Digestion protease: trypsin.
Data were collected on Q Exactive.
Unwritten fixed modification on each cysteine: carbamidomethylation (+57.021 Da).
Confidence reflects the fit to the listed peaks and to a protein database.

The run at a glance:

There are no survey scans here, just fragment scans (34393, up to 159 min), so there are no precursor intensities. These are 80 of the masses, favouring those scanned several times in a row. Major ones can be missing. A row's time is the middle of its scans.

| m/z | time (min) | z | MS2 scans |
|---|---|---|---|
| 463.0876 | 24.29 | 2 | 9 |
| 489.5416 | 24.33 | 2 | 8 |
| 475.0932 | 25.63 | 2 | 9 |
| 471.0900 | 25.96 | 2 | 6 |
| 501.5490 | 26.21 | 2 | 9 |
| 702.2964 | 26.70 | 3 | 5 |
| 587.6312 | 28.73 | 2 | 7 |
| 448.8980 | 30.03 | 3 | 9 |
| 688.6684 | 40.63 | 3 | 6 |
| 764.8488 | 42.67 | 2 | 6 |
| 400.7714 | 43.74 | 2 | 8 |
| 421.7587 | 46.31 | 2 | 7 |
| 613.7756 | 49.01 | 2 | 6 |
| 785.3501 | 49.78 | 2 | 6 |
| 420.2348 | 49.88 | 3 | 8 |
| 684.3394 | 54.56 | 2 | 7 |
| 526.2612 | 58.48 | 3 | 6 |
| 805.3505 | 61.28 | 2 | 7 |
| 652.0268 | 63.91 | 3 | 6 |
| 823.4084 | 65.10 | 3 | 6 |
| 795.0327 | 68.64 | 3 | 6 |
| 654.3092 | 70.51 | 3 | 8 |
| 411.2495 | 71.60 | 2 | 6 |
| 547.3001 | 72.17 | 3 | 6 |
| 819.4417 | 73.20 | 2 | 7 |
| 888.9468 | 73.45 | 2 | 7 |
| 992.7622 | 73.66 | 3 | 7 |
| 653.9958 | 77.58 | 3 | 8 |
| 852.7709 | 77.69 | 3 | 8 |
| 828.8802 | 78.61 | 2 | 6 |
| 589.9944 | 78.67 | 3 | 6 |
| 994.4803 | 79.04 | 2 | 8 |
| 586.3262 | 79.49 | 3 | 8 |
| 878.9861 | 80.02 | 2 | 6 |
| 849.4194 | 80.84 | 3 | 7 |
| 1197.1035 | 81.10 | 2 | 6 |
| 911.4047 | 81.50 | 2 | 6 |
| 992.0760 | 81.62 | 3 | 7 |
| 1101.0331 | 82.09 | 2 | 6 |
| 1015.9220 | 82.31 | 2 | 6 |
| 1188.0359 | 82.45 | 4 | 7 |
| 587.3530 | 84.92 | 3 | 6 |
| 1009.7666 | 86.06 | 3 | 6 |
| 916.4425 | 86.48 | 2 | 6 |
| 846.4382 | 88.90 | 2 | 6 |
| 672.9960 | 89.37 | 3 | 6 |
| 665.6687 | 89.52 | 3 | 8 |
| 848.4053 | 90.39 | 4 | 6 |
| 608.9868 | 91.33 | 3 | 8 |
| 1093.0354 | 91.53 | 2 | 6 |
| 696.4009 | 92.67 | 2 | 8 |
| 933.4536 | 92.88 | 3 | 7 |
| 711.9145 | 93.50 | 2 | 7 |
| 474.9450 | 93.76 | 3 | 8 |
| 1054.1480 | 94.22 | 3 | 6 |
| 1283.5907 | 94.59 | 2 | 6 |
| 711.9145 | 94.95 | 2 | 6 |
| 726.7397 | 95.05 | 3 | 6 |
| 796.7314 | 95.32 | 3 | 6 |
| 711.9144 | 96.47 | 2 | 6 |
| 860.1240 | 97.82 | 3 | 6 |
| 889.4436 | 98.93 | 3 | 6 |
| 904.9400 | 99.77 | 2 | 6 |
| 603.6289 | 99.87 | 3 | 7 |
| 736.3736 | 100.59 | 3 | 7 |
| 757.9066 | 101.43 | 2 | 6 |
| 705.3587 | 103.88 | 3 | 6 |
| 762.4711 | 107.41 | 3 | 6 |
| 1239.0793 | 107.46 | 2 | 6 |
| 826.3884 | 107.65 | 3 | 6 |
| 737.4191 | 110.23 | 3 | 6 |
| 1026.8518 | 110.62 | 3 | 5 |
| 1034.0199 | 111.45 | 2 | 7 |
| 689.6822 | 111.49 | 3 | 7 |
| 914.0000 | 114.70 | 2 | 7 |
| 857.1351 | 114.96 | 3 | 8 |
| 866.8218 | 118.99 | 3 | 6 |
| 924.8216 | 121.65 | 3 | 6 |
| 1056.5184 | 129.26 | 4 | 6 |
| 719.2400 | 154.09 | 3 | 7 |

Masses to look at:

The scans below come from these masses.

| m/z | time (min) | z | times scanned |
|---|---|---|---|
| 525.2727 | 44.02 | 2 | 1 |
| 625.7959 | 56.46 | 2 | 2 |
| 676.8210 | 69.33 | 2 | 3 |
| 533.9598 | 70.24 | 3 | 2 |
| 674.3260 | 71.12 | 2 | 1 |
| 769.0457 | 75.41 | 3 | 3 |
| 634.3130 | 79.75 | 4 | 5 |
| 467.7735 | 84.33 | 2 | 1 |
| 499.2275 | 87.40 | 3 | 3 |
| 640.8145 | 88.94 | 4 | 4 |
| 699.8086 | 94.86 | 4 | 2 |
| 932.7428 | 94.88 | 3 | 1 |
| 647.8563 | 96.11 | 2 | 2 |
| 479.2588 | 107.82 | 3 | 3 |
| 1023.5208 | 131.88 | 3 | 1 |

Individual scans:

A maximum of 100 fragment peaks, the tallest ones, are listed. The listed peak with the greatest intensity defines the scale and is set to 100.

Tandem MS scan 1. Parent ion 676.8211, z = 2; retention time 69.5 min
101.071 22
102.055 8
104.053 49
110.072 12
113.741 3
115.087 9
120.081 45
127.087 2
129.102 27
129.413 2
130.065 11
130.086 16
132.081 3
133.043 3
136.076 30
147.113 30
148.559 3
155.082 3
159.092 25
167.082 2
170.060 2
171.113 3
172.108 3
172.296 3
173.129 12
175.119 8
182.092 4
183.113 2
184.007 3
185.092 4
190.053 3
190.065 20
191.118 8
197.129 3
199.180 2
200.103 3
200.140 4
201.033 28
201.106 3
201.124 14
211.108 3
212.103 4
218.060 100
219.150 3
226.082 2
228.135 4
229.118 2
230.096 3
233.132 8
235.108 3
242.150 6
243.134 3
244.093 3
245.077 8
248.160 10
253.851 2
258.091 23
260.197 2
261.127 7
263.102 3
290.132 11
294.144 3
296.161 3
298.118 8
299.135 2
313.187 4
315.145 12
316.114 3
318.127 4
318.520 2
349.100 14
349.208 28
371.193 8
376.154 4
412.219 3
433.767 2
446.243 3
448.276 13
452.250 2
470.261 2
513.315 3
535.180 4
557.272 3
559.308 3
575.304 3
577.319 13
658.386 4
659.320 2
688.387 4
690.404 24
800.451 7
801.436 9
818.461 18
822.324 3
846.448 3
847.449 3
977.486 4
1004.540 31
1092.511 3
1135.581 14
Call: GCMWQLEVTTK
Probability correct: 99%
Alternative assignments: none
Ions assigned:
* 218.060 = b2
* 104.053 = M immonium
* 1004.540 = y8
* 147.113 = y1
* 349.208 = y3
* 129.102 = y1-H2O
* 159.092 = W immonium
* 690.404 = y6
* 101.071 = Q immonium
* 190.065 = a2
* 818.461 = y7
* 130.086 = y1-NH3
* 349.100 = b3
* 201.124 = VT internal
* 1135.581 = y9
* 448.276 = y4
* 577.319 = y5
* 315.145 = WQ internal
* 173.129 = VT-CO internal
* 290.132 = MW-CO internal
* 248.160 = y2
* 801.436 = y7-NH3
* 102.055 = E immonium
* 371.193 = QLE internal
* 800.451 = y7-H2O
* 242.150 = QL internal
* 318.127 = MW internal
* 535.180 = b4
* 243.134 = LE internal
* 557.272 = WQLE internal
* 133.043 = C(cam) immonium
* 559.308 = y5-H2O
* 211.108 = EV-H2O internal
* 183.113 = VT-H2O internal
* 229.118 = EV internal
* 470.261 = QLEV internal

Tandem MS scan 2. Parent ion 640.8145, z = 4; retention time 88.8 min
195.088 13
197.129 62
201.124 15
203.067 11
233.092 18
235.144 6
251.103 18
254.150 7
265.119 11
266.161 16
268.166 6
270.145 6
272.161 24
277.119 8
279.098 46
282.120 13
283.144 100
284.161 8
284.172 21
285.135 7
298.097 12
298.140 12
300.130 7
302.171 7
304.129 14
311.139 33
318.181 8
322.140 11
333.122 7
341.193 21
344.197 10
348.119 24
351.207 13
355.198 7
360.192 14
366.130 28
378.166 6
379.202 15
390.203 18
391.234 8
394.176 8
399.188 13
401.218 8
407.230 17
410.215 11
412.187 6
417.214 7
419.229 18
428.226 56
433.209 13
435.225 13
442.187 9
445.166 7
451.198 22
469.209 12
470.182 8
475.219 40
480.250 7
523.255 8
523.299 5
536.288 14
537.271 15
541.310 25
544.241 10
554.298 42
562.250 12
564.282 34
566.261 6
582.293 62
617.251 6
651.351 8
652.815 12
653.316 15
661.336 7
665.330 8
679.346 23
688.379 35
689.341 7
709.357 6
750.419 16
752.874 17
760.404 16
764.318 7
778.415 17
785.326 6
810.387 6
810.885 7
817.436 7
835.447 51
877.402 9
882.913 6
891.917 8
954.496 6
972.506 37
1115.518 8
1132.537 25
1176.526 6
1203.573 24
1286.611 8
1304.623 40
Call: [Delta:H(2)C(2)]-FHTGLPVYDSITACHFFISGHK
Probability correct: 50%
Alternative assignments: anything else (50%)
Ions assigned:
* 428.226 = y4
* 835.447 = y7
* 1304.623 = y11
* 475.219 = PVYD internal
* 972.506 = y8
* 688.379 = y6
* 366.130 = YDS internal
* 541.310 = y5
* 1132.537 = y9
* 272.161 = TGL internal
* 1203.573 = y10
* 348.119 = YDS-H2O internal
* 284.172 = y2
* 341.193 = y3
* 752.874 = y13++
* 266.161 = y2-H2O
* 653.316 = y11++ 13C
* 360.192 = PVY internal
* 282.120 = SGH internal
* 652.815 = y11++
* 562.250 = PVYDS internal
* 410.215 = y4-H2O
* 470.182 = TACH internal
* 284.161 = SIT-H2O internal
* 891.917 = y15++
* 1286.611 = y11-H2O
* 1115.518 = y9-NH3
* 817.436 = y7-H2O
* 445.166 = CHF internal
* 302.171 = SIT internal
* 810.885 = y14++ 13C
* 254.150 = TGL-H2O internal
* 333.122 = TAC internal
* 882.913 = y15-H2O++
* 268.166 = GLP internal
* 810.387 = y14++
* 378.166 = VYD internal
* 954.496 = y8-H2O
* 709.357 = y12++
* 523.299 = y5-H2O

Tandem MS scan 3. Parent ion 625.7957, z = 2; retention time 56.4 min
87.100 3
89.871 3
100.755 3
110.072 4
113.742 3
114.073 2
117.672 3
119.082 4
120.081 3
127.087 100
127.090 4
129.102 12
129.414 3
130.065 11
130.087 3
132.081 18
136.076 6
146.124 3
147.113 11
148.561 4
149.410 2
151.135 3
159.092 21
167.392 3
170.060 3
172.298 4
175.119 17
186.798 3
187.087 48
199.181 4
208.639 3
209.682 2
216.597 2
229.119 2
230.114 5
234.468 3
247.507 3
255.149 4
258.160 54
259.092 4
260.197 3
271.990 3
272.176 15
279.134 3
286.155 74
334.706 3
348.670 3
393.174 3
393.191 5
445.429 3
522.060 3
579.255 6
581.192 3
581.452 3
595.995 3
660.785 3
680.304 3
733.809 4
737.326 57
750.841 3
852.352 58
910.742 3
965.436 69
Call: VWIDGTGESMR
Probability correct: 99%
Alternative assignments: none
Ions assigned:
* 286.155 = b2
* 965.436 = y9
* 852.352 = y8
* 737.326 = y7
* 258.160 = a2
* 159.092 = W immonium
* 175.119 = y1
* 579.255 = y5
* 393.191 = y3
* 680.304 = y6
* 229.119 = ID internal

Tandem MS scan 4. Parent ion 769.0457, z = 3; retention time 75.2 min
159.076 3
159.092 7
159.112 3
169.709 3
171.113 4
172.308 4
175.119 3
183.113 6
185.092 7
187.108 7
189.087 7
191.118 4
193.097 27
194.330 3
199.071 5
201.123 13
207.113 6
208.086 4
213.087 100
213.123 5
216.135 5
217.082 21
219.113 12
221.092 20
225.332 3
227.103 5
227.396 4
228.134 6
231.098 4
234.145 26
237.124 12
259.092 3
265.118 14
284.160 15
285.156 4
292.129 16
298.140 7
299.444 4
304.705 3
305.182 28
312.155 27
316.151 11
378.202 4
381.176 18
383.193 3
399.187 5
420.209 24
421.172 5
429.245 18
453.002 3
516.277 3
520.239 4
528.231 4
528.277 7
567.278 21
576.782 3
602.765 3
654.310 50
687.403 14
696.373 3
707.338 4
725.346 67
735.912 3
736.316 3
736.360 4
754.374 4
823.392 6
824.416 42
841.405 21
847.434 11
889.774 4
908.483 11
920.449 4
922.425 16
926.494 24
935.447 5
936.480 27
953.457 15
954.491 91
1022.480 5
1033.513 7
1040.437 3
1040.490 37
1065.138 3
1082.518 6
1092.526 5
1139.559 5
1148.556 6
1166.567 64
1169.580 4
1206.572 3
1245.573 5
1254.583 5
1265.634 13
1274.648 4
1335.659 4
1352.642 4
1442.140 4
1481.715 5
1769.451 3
Call: EELRPESLPDVSEVASFDASK
Probability correct: 99%
Alternative assignments: none
Ions assigned:
* 213.087 = PD internal
* 954.491 = b8
* 725.346 = y7
* 1166.567 = b10
* 654.310 = y6
* 824.416 = y8
* 1040.490 = y10
* 305.182 = y3
* 936.480 = b8-H2O
* 312.155 = PDV internal
* 234.145 = y2
* 420.209 = y4
* 926.494 = a8
* 567.278 = y5
* 841.405 = b7
* 217.082 = ES internal
* 953.457 = y9
* 201.123 = SL internal
* 1265.634 = b11
* 316.151 = VSE internal
* 185.092 = PD-CO internal
* 187.108 = VS internal
* 528.277 = b4
* 298.140 = VSE-H2O internal
* 189.087 = ES-CO internal
* 1148.556 = b10-H2O
* 183.113 = SL-H2O internal
* 823.392 = b7-H2O
* 199.071 = ES-H2O internal
* 399.187 = PDVS internal
* 1254.583 = y12
* 1139.559 = y11
* 421.172 = ASFD internal
* 935.447 = y9-H2O
* 1481.715 = b13
* 216.135 = y2-H2O
* 227.103 = PE internal
* 1022.480 = y10-H2O
* 754.374 = b6
* 231.098 = a2
* 528.231 = PDVSE internal
* 707.338 = y7-H2O
* 171.113 = VA internal
* 736.360 = b6-H2O
* 259.092 = b2
* 159.112 = VS-CO internal
* 159.076 = AS internal

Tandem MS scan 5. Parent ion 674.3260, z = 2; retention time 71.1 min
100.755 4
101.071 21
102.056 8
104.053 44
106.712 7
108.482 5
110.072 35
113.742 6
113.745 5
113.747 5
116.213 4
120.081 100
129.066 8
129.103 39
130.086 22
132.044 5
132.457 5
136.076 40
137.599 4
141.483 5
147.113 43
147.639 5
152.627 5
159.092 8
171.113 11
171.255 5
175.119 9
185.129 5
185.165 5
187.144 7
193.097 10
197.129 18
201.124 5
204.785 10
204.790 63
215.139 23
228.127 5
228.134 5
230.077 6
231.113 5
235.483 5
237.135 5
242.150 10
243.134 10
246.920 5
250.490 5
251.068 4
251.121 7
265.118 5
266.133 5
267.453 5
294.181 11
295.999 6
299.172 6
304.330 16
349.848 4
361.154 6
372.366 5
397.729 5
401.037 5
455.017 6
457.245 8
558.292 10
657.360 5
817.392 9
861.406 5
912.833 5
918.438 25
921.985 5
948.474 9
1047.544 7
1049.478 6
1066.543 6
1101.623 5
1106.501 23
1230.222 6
Call: GALGMTCVTYFK
Probability correct: 99%
Alternative assignments: none
Ions assigned:
* 120.081 = F immonium
* 104.053 = M immonium
* 147.113 = y1
* 136.076 = Y immonium
* 129.103 = y1-H2O
* 918.438 = y7
* 1106.501 = y9
* 130.086 = y1-NH3
* 101.071 = a2
* 294.181 = y2
* 171.113 = LG internal
* 558.292 = y4
* 242.150 = b3
* 817.392 = y6
* 129.066 = b2
* 457.245 = y3
* 299.172 = b4
* 361.154 = TCV internal
* 1049.478 = y8
* 201.124 = VT internal
* 657.360 = y5
* 265.118 = TY internal
* 185.129 = AL internal

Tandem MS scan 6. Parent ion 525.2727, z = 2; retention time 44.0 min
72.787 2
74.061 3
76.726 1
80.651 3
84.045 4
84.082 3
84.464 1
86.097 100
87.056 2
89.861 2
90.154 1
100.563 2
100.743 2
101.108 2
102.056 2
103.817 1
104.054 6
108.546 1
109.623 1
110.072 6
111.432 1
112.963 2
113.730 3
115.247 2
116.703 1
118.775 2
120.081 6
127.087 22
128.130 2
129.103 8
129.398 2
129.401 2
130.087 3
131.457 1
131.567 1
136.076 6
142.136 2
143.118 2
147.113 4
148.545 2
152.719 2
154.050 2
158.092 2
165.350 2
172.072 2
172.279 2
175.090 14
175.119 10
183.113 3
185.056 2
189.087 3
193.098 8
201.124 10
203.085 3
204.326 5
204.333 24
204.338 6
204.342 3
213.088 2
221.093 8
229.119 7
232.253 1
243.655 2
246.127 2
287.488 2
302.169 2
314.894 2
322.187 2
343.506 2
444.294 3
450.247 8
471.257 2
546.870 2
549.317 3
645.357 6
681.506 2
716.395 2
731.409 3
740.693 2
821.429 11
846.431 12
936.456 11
Call: IDGNTVQFR
Probability correct: 99%
Alternative assignments: none
Ions assigned:
* 86.097 = L/I immonium
* 821.429 = y7
* 936.456 = y8
* 201.124 = a2
* 175.119 = y1
* 450.247 = y3
* 229.119 = b2
* 120.081 = F immonium
* 84.045 = Q-NH3 immonium
* 74.061 = T immonium
* 549.317 = y4
* 322.187 = y2
* 158.092 = y1-NH3
* 172.072 = GN internal
* 87.056 = N immonium

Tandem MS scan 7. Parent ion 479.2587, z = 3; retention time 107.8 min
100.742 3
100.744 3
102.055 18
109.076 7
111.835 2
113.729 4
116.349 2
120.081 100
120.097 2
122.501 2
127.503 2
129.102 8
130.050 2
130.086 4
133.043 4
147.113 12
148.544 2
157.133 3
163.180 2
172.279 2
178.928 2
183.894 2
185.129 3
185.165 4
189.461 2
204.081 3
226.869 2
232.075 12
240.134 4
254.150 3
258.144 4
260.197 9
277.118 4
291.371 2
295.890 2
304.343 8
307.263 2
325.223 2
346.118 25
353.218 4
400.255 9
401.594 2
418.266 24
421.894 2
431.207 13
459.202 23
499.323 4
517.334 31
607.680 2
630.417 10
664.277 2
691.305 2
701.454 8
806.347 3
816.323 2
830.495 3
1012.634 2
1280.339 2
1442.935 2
Call: CANIFEALVGTLK
Probability correct: 99%
Alternative assignments: none
Ions assigned:
* 120.081 = F immonium
* 517.334 = y5
* 346.118 = b3
* 418.266 = y4
* 459.202 = b4
* 102.055 = E immonium
* 431.207 = a4
* 232.075 = b2
* 147.113 = y1
* 630.417 = y6
* 260.197 = y2
* 400.255 = y4-H2O
* 701.454 = y7
* 129.102 = y1-H2O
* 133.043 = a1
* 240.134 = VGT-H2O internal
* 258.144 = VGT internal
* 499.323 = y5-H2O
* 277.118 = FE internal
* 130.086 = y1-NH3
* 830.495 = y8
* 157.133 = AL-CO internal
* 185.129 = AL internal
* 204.081 = a2
* 806.347 = b7

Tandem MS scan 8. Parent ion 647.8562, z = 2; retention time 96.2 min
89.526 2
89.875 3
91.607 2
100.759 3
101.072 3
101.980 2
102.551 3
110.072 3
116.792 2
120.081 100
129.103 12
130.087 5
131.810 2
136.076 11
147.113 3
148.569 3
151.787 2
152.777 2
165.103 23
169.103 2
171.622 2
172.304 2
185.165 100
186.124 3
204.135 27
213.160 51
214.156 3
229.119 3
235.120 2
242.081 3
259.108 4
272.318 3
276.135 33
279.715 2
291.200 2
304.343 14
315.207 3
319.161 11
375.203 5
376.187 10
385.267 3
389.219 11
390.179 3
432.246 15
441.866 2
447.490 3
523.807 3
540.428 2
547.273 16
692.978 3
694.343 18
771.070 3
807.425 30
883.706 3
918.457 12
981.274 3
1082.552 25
Call: IVFQLFDLDGK
Probability correct: 99%
Alternative assignments: none
Ions assigned:
* 120.081 = F immonium
* 185.165 = a2
* 213.160 = b2
* 276.135 = FQ internal
* 807.425 = y7
* 204.135 = y2
* 1082.552 = y9
* 694.343 = y6
* 547.273 = y5
* 432.246 = y4
* 129.103 = y1-H2O
* 918.457 = y8-NH3
* 389.219 = FQL internal
* 319.161 = y3
* 376.187 = LFD internal
* 130.087 = y1-NH3
* 375.203 = VFQ internal
* 186.124 = y2-H2O
* 229.119 = DL internal
* 101.072 = Q immonium
* 147.113 = y1

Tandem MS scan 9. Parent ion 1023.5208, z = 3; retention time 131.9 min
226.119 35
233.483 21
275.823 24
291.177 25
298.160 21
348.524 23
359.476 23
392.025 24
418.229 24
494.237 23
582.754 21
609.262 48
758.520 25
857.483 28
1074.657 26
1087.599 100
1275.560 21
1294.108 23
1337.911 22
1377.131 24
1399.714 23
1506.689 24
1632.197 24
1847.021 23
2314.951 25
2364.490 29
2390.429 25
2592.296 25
Call: AGHDLDPQLSDYASALLDVGSALIEVAEAK
Probability correct: 60%
Alternative assignments: anything else (40%)
Ions assigned:
* 1087.599 = y11
* 609.262 = b6
* 418.229 = y4
* 494.237 = b5

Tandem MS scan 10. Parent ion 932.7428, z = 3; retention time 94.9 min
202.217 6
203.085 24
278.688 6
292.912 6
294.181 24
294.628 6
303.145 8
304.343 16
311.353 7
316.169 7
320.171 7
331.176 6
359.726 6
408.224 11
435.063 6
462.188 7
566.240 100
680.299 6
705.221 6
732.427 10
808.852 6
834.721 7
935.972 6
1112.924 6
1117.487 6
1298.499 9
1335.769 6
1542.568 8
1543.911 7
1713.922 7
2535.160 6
Call: YRMDPDEEFDEDSLRDFVENFK
Probability correct: 90%
Alternative assignments: none
Ions assigned:
* 566.240 = b4
* 294.181 = y2
* 408.224 = y3
* 1298.499 = b10
* 303.145 = b2-NH3
* 1542.568 = b12
* 320.171 = b2

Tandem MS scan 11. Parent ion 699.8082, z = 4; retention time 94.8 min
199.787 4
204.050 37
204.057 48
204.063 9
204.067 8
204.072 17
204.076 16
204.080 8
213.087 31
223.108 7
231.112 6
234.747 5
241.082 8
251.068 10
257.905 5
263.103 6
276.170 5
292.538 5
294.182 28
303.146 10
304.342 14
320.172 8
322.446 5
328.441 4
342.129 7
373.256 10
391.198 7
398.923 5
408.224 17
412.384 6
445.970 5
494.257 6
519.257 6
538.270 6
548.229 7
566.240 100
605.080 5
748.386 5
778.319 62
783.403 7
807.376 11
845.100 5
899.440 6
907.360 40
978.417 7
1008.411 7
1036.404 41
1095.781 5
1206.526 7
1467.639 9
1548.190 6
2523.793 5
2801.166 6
The same neutral mass as scan 10, at another charge and at about the same time. The peaks in common include scan 10's b2, b4, y2 and y3.
Call: YRMDPDEEFDEDSLRDFVENFK
Probability correct: 90%
Alternative assignments: none
Ions assigned:
* 566.240 = b4
* 778.319 = b6
* 1036.404 = b8
* 907.360 = b7
* 213.087 = DP internal
* 294.182 = y2
* 408.224 = y3
* 807.376 = y13++
* 303.146 = b2-NH3
* 320.172 = b2
* 342.129 = PDE internal
* 391.198 = y3-NH3
* 783.403 = y6
* 1008.411 = a8
* 548.229 = b4-H2O
* 519.257 = y4-H2O
* 263.103 = FD internal
* 276.170 = y2-H2O

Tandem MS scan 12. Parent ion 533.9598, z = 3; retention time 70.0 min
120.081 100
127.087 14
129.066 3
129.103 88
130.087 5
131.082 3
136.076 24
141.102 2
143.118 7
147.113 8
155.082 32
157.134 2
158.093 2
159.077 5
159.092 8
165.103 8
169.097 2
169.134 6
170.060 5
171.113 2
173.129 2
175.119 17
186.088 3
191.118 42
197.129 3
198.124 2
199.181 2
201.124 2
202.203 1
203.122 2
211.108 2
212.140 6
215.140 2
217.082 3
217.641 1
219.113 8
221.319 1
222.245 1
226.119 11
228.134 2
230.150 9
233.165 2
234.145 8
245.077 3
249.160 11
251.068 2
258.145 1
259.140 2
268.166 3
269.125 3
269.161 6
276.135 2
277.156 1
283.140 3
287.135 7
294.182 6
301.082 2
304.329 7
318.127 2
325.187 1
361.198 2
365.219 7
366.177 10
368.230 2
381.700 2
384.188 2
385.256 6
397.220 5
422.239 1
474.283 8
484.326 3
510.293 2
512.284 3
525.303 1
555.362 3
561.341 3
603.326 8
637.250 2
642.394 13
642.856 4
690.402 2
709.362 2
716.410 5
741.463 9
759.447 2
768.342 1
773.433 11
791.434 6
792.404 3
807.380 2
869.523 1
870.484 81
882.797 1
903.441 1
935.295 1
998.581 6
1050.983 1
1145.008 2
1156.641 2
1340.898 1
Call: AFPGAGTKPGLEIWR
Probability correct: 99%
Alternative assignments: none
Ions assigned:
* 120.081 = F immonium
* 870.484 = y7
* 191.118 = a2
* 155.082 = PG internal
* 175.119 = y1
* 127.087 = PG-CO internal
* 773.433 = y6
* 226.119 = PGA internal
* 230.150 = TK internal
* 603.326 = y4
* 474.283 = y3
* 159.092 = W immonium
* 219.113 = b2
* 287.135 = GAGT internal
* 143.118 = GL-CO internal
* 998.581 = y8
* 212.140 = TK-H2O internal
* 159.077 = GT internal
* 716.410 = y5
* 642.856 = y12++
* 512.284 = PGAGTK internal
* 268.166 = PGL internal
* 129.066 = GA internal
* 131.082 = GT-CO internal
* 283.140 = PGAG internal
* 186.088 = GAG internal
* 361.198 = y2
* 158.093 = y1-NH3
* 384.188 = PGAGT internal
* 1156.641 = y10
* 510.293 = PGLEI internal
* 171.113 = GL internal

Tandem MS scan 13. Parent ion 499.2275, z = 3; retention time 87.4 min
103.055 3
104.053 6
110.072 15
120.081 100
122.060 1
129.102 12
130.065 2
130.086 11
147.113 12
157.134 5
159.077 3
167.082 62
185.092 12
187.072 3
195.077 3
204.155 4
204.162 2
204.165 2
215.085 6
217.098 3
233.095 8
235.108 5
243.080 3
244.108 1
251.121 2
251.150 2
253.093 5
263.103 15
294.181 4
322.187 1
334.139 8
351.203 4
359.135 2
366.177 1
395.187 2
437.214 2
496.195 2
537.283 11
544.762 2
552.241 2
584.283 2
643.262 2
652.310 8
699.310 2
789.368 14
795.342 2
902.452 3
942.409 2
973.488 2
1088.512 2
Call: EMFDALHDWGFK
Probability correct: 99%
Alternative assignments: none
Ions assigned:
* 120.081 = F immonium
* 110.072 = H immonium
* 263.103 = FD internal
* 789.368 = y6
* 147.113 = y1
* 129.102 = y1-H2O
* 130.086 = y1-NH3
* 537.283 = y4
* 652.310 = y5
* 233.095 = a2
* 334.139 = FDA internal
* 104.053 = M immonium
* 253.093 = HD internal
* 235.108 = FD-CO internal
* 351.203 = y3
* 294.181 = y2
* 159.077 = DA-CO internal
* 187.072 = DA internal
* 243.080 = b2-H2O
* 902.452 = y7
* 437.214 = DALH internal
* 973.488 = y8
* 395.187 = y6++
* 1088.512 = y9
* 359.135 = DWG internal
* 496.195 = HDWG internal
* 544.762 = y9++
* 251.150 = LH internal
* 366.177 = LHD internal
* 322.187 = ALH internal
* 244.108 = WG internal

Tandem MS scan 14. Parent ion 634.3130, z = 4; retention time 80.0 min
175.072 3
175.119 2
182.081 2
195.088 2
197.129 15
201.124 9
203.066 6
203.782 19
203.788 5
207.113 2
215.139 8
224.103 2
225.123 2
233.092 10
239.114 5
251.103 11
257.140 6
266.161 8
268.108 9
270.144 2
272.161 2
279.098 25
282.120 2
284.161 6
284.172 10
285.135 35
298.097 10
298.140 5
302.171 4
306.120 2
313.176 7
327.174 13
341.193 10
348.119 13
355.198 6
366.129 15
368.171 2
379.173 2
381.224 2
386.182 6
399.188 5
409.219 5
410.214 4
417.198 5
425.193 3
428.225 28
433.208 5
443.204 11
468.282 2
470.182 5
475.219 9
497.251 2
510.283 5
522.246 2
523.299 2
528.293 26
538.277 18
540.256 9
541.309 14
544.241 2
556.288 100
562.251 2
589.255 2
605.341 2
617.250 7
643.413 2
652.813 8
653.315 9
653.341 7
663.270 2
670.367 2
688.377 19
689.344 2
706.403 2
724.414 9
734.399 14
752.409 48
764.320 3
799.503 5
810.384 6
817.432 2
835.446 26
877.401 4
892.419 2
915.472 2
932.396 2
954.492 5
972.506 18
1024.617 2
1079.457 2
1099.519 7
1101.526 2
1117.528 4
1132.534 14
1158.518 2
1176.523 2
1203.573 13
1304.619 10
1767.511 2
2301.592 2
Call: FHTGLPVYDSITACHFFISGHK
Probability correct: 99%
Alternative assignments: none
Ions assigned:
* 556.288 = b5
* 752.409 = b7
* 285.135 = b2
* 428.225 = y4
* 528.293 = a5
* 835.446 = y7
* 279.098 = YD internal
* 688.377 = y6
* 972.506 = y8
* 538.277 = b5-H2O
* 366.129 = YDS internal
* 197.129 = PV internal
* 1132.534 = y9
* 734.399 = b7-H2O
* 541.309 = y5
* 348.119 = YDS-H2O internal
* 1203.573 = y10
* 327.174 = b6++
* 251.103 = YD-CO internal
* 443.204 = b4
* 298.097 = CH internal
* 1304.619 = y11
* 284.172 = y2
* 341.193 = y3
* 724.414 = a7
* 475.219 = PVYD internal
* 653.315 = y11++ 13C
* 201.124 = SI internal
* 652.813 = y11++
* 266.161 = y2-H2O
* 215.139 = IT internal
* 653.341 = b6
* 1099.519 = b10-H2O
* 810.384 = y14++
* 203.066 = DS internal
* 386.182 = b3
* 257.140 = a2
* 284.161 = SIT-H2O internal
* 470.182 = TACH internal
* 409.219 = y7-H2O++
* 417.198 = DSIT internal
* 239.114 = HT internal
* 954.492 = y8-H2O
* 410.214 = y4-H2O
* 1117.528 = b10
* 302.171 = SIT internal
* 425.193 = b4-H2O
* 175.072 = DS-CO internal
* 562.251 = PVYDS internal
* 272.161 = TGL internal
* 282.120 = SGH internal
* 670.367 = y6-H2O
* 523.299 = y5-H2O
* 915.472 = b8
* 195.088 = GH internal
* 368.171 = b3-H2O
* 817.432 = y7-H2O

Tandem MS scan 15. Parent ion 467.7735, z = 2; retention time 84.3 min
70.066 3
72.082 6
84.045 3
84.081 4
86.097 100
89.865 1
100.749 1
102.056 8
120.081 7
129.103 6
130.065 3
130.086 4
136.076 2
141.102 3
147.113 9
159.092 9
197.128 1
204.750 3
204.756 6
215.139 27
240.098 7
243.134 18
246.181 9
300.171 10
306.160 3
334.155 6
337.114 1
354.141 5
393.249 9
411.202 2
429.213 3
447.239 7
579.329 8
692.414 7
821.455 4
Call: LEIWFVK
Probability correct: 99%
Alternative assignments: none
Ions assigned:
* 86.097 = L/I immonium
* 215.139 = a2
* 243.134 = b2
* 300.171 = IW internal
* 393.249 = y3
* 159.092 = W immonium
* 147.113 = y1
* 246.181 = y2
* 579.329 = y4
* 102.056 = E immonium
* 692.414 = y5
* 447.239 = IWF internal
* 120.081 = F immonium
* 72.082 = V immonium
* 334.155 = WF internal
* 129.103 = y1-H2O
* 84.081 = K-NH3 immonium
* 130.086 = y1-NH3
* 821.455 = y6
* 306.160 = WF-CO internal
* 84.045 = E-H2O immonium
* 429.213 = EIW internal
* 411.202 = EIW-H2O internal

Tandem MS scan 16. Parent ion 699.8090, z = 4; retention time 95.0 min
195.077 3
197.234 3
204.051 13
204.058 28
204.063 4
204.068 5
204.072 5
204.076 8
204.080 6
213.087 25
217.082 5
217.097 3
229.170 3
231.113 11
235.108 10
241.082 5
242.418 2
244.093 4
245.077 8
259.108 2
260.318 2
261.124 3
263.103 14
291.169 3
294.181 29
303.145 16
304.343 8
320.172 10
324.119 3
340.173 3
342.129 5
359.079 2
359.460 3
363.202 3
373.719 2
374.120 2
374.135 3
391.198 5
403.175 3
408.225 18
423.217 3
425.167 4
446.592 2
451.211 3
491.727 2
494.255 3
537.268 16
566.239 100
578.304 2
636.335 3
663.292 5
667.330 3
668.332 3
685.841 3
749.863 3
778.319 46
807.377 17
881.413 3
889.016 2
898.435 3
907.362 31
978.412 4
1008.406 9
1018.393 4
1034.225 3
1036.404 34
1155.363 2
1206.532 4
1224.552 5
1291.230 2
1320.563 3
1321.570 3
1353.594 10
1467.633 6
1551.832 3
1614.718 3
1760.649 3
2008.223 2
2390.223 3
Same neutral mass as scan 10, at another charge and at about the same time. Shared peaks include that scan's b2, b4, y2 and y3.
Call: YRMDPDEEFDEDSLRDFVENFK
Probability correct: 99%
Alternative assignments: none
Ions assigned:
* 566.239 = b4
* 778.319 = b6
* 1036.404 = b8
* 907.362 = b7
* 294.181 = y2
* 213.087 = DP internal
* 408.225 = y3
* 807.377 = y13++
* 303.145 = b2-NH3
* 537.268 = y4
* 263.103 = FD internal
* 235.108 = FD-CO internal
* 320.172 = b2
* 1008.406 = a8
* 245.077 = DE internal
* 663.292 = b5
* 391.198 = y3-NH3
* 342.129 = PDE internal
* 217.082 = DE-CO internal
* 1018.393 = b8-H2O
* 244.093 = EN internal
* 636.335 = y5
* 749.863 = y12++
* 324.119 = PDE-H2O internal
* 403.175 = RMD internal
* 451.211 = b3
* 898.435 = y7
* 881.413 = y7-NH3
* 423.217 = a3
* 374.120 = DEE internal

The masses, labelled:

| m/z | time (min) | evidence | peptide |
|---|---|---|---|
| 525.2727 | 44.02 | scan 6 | IDGNTVQFR |
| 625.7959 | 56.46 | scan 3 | VWIDGTGESMR |
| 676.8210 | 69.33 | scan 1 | GCMWQLEVTTK |
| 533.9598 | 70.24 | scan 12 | AFPGAGTKPGLEIWR |
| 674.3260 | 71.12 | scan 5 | GALGMTCVTYFK |
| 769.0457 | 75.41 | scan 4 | EELRPESLPDVSEVASFDASK |
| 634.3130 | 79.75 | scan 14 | FHTGLPVYDSITACHFFISGHK |
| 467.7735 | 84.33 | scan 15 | LEIWFVK |
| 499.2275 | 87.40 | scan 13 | EMFDALHDWGFK |
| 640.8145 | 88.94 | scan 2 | [Delta:H(2)C(2)]-FHTGLPVYDSITACHFFISGHK (uncertain) |
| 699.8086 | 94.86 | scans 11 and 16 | YRMDPDEEFDEDSLRDFVENFK |
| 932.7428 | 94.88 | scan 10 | YRMDPDEEFDEDSLRDFVENFK |
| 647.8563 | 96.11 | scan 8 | IVFQLFDLDGK |
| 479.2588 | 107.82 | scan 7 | CANIFEALVGTLK |
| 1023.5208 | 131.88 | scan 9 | AGHDLDPQLSDYASALLDVGSALIEVAEAK (uncertain) |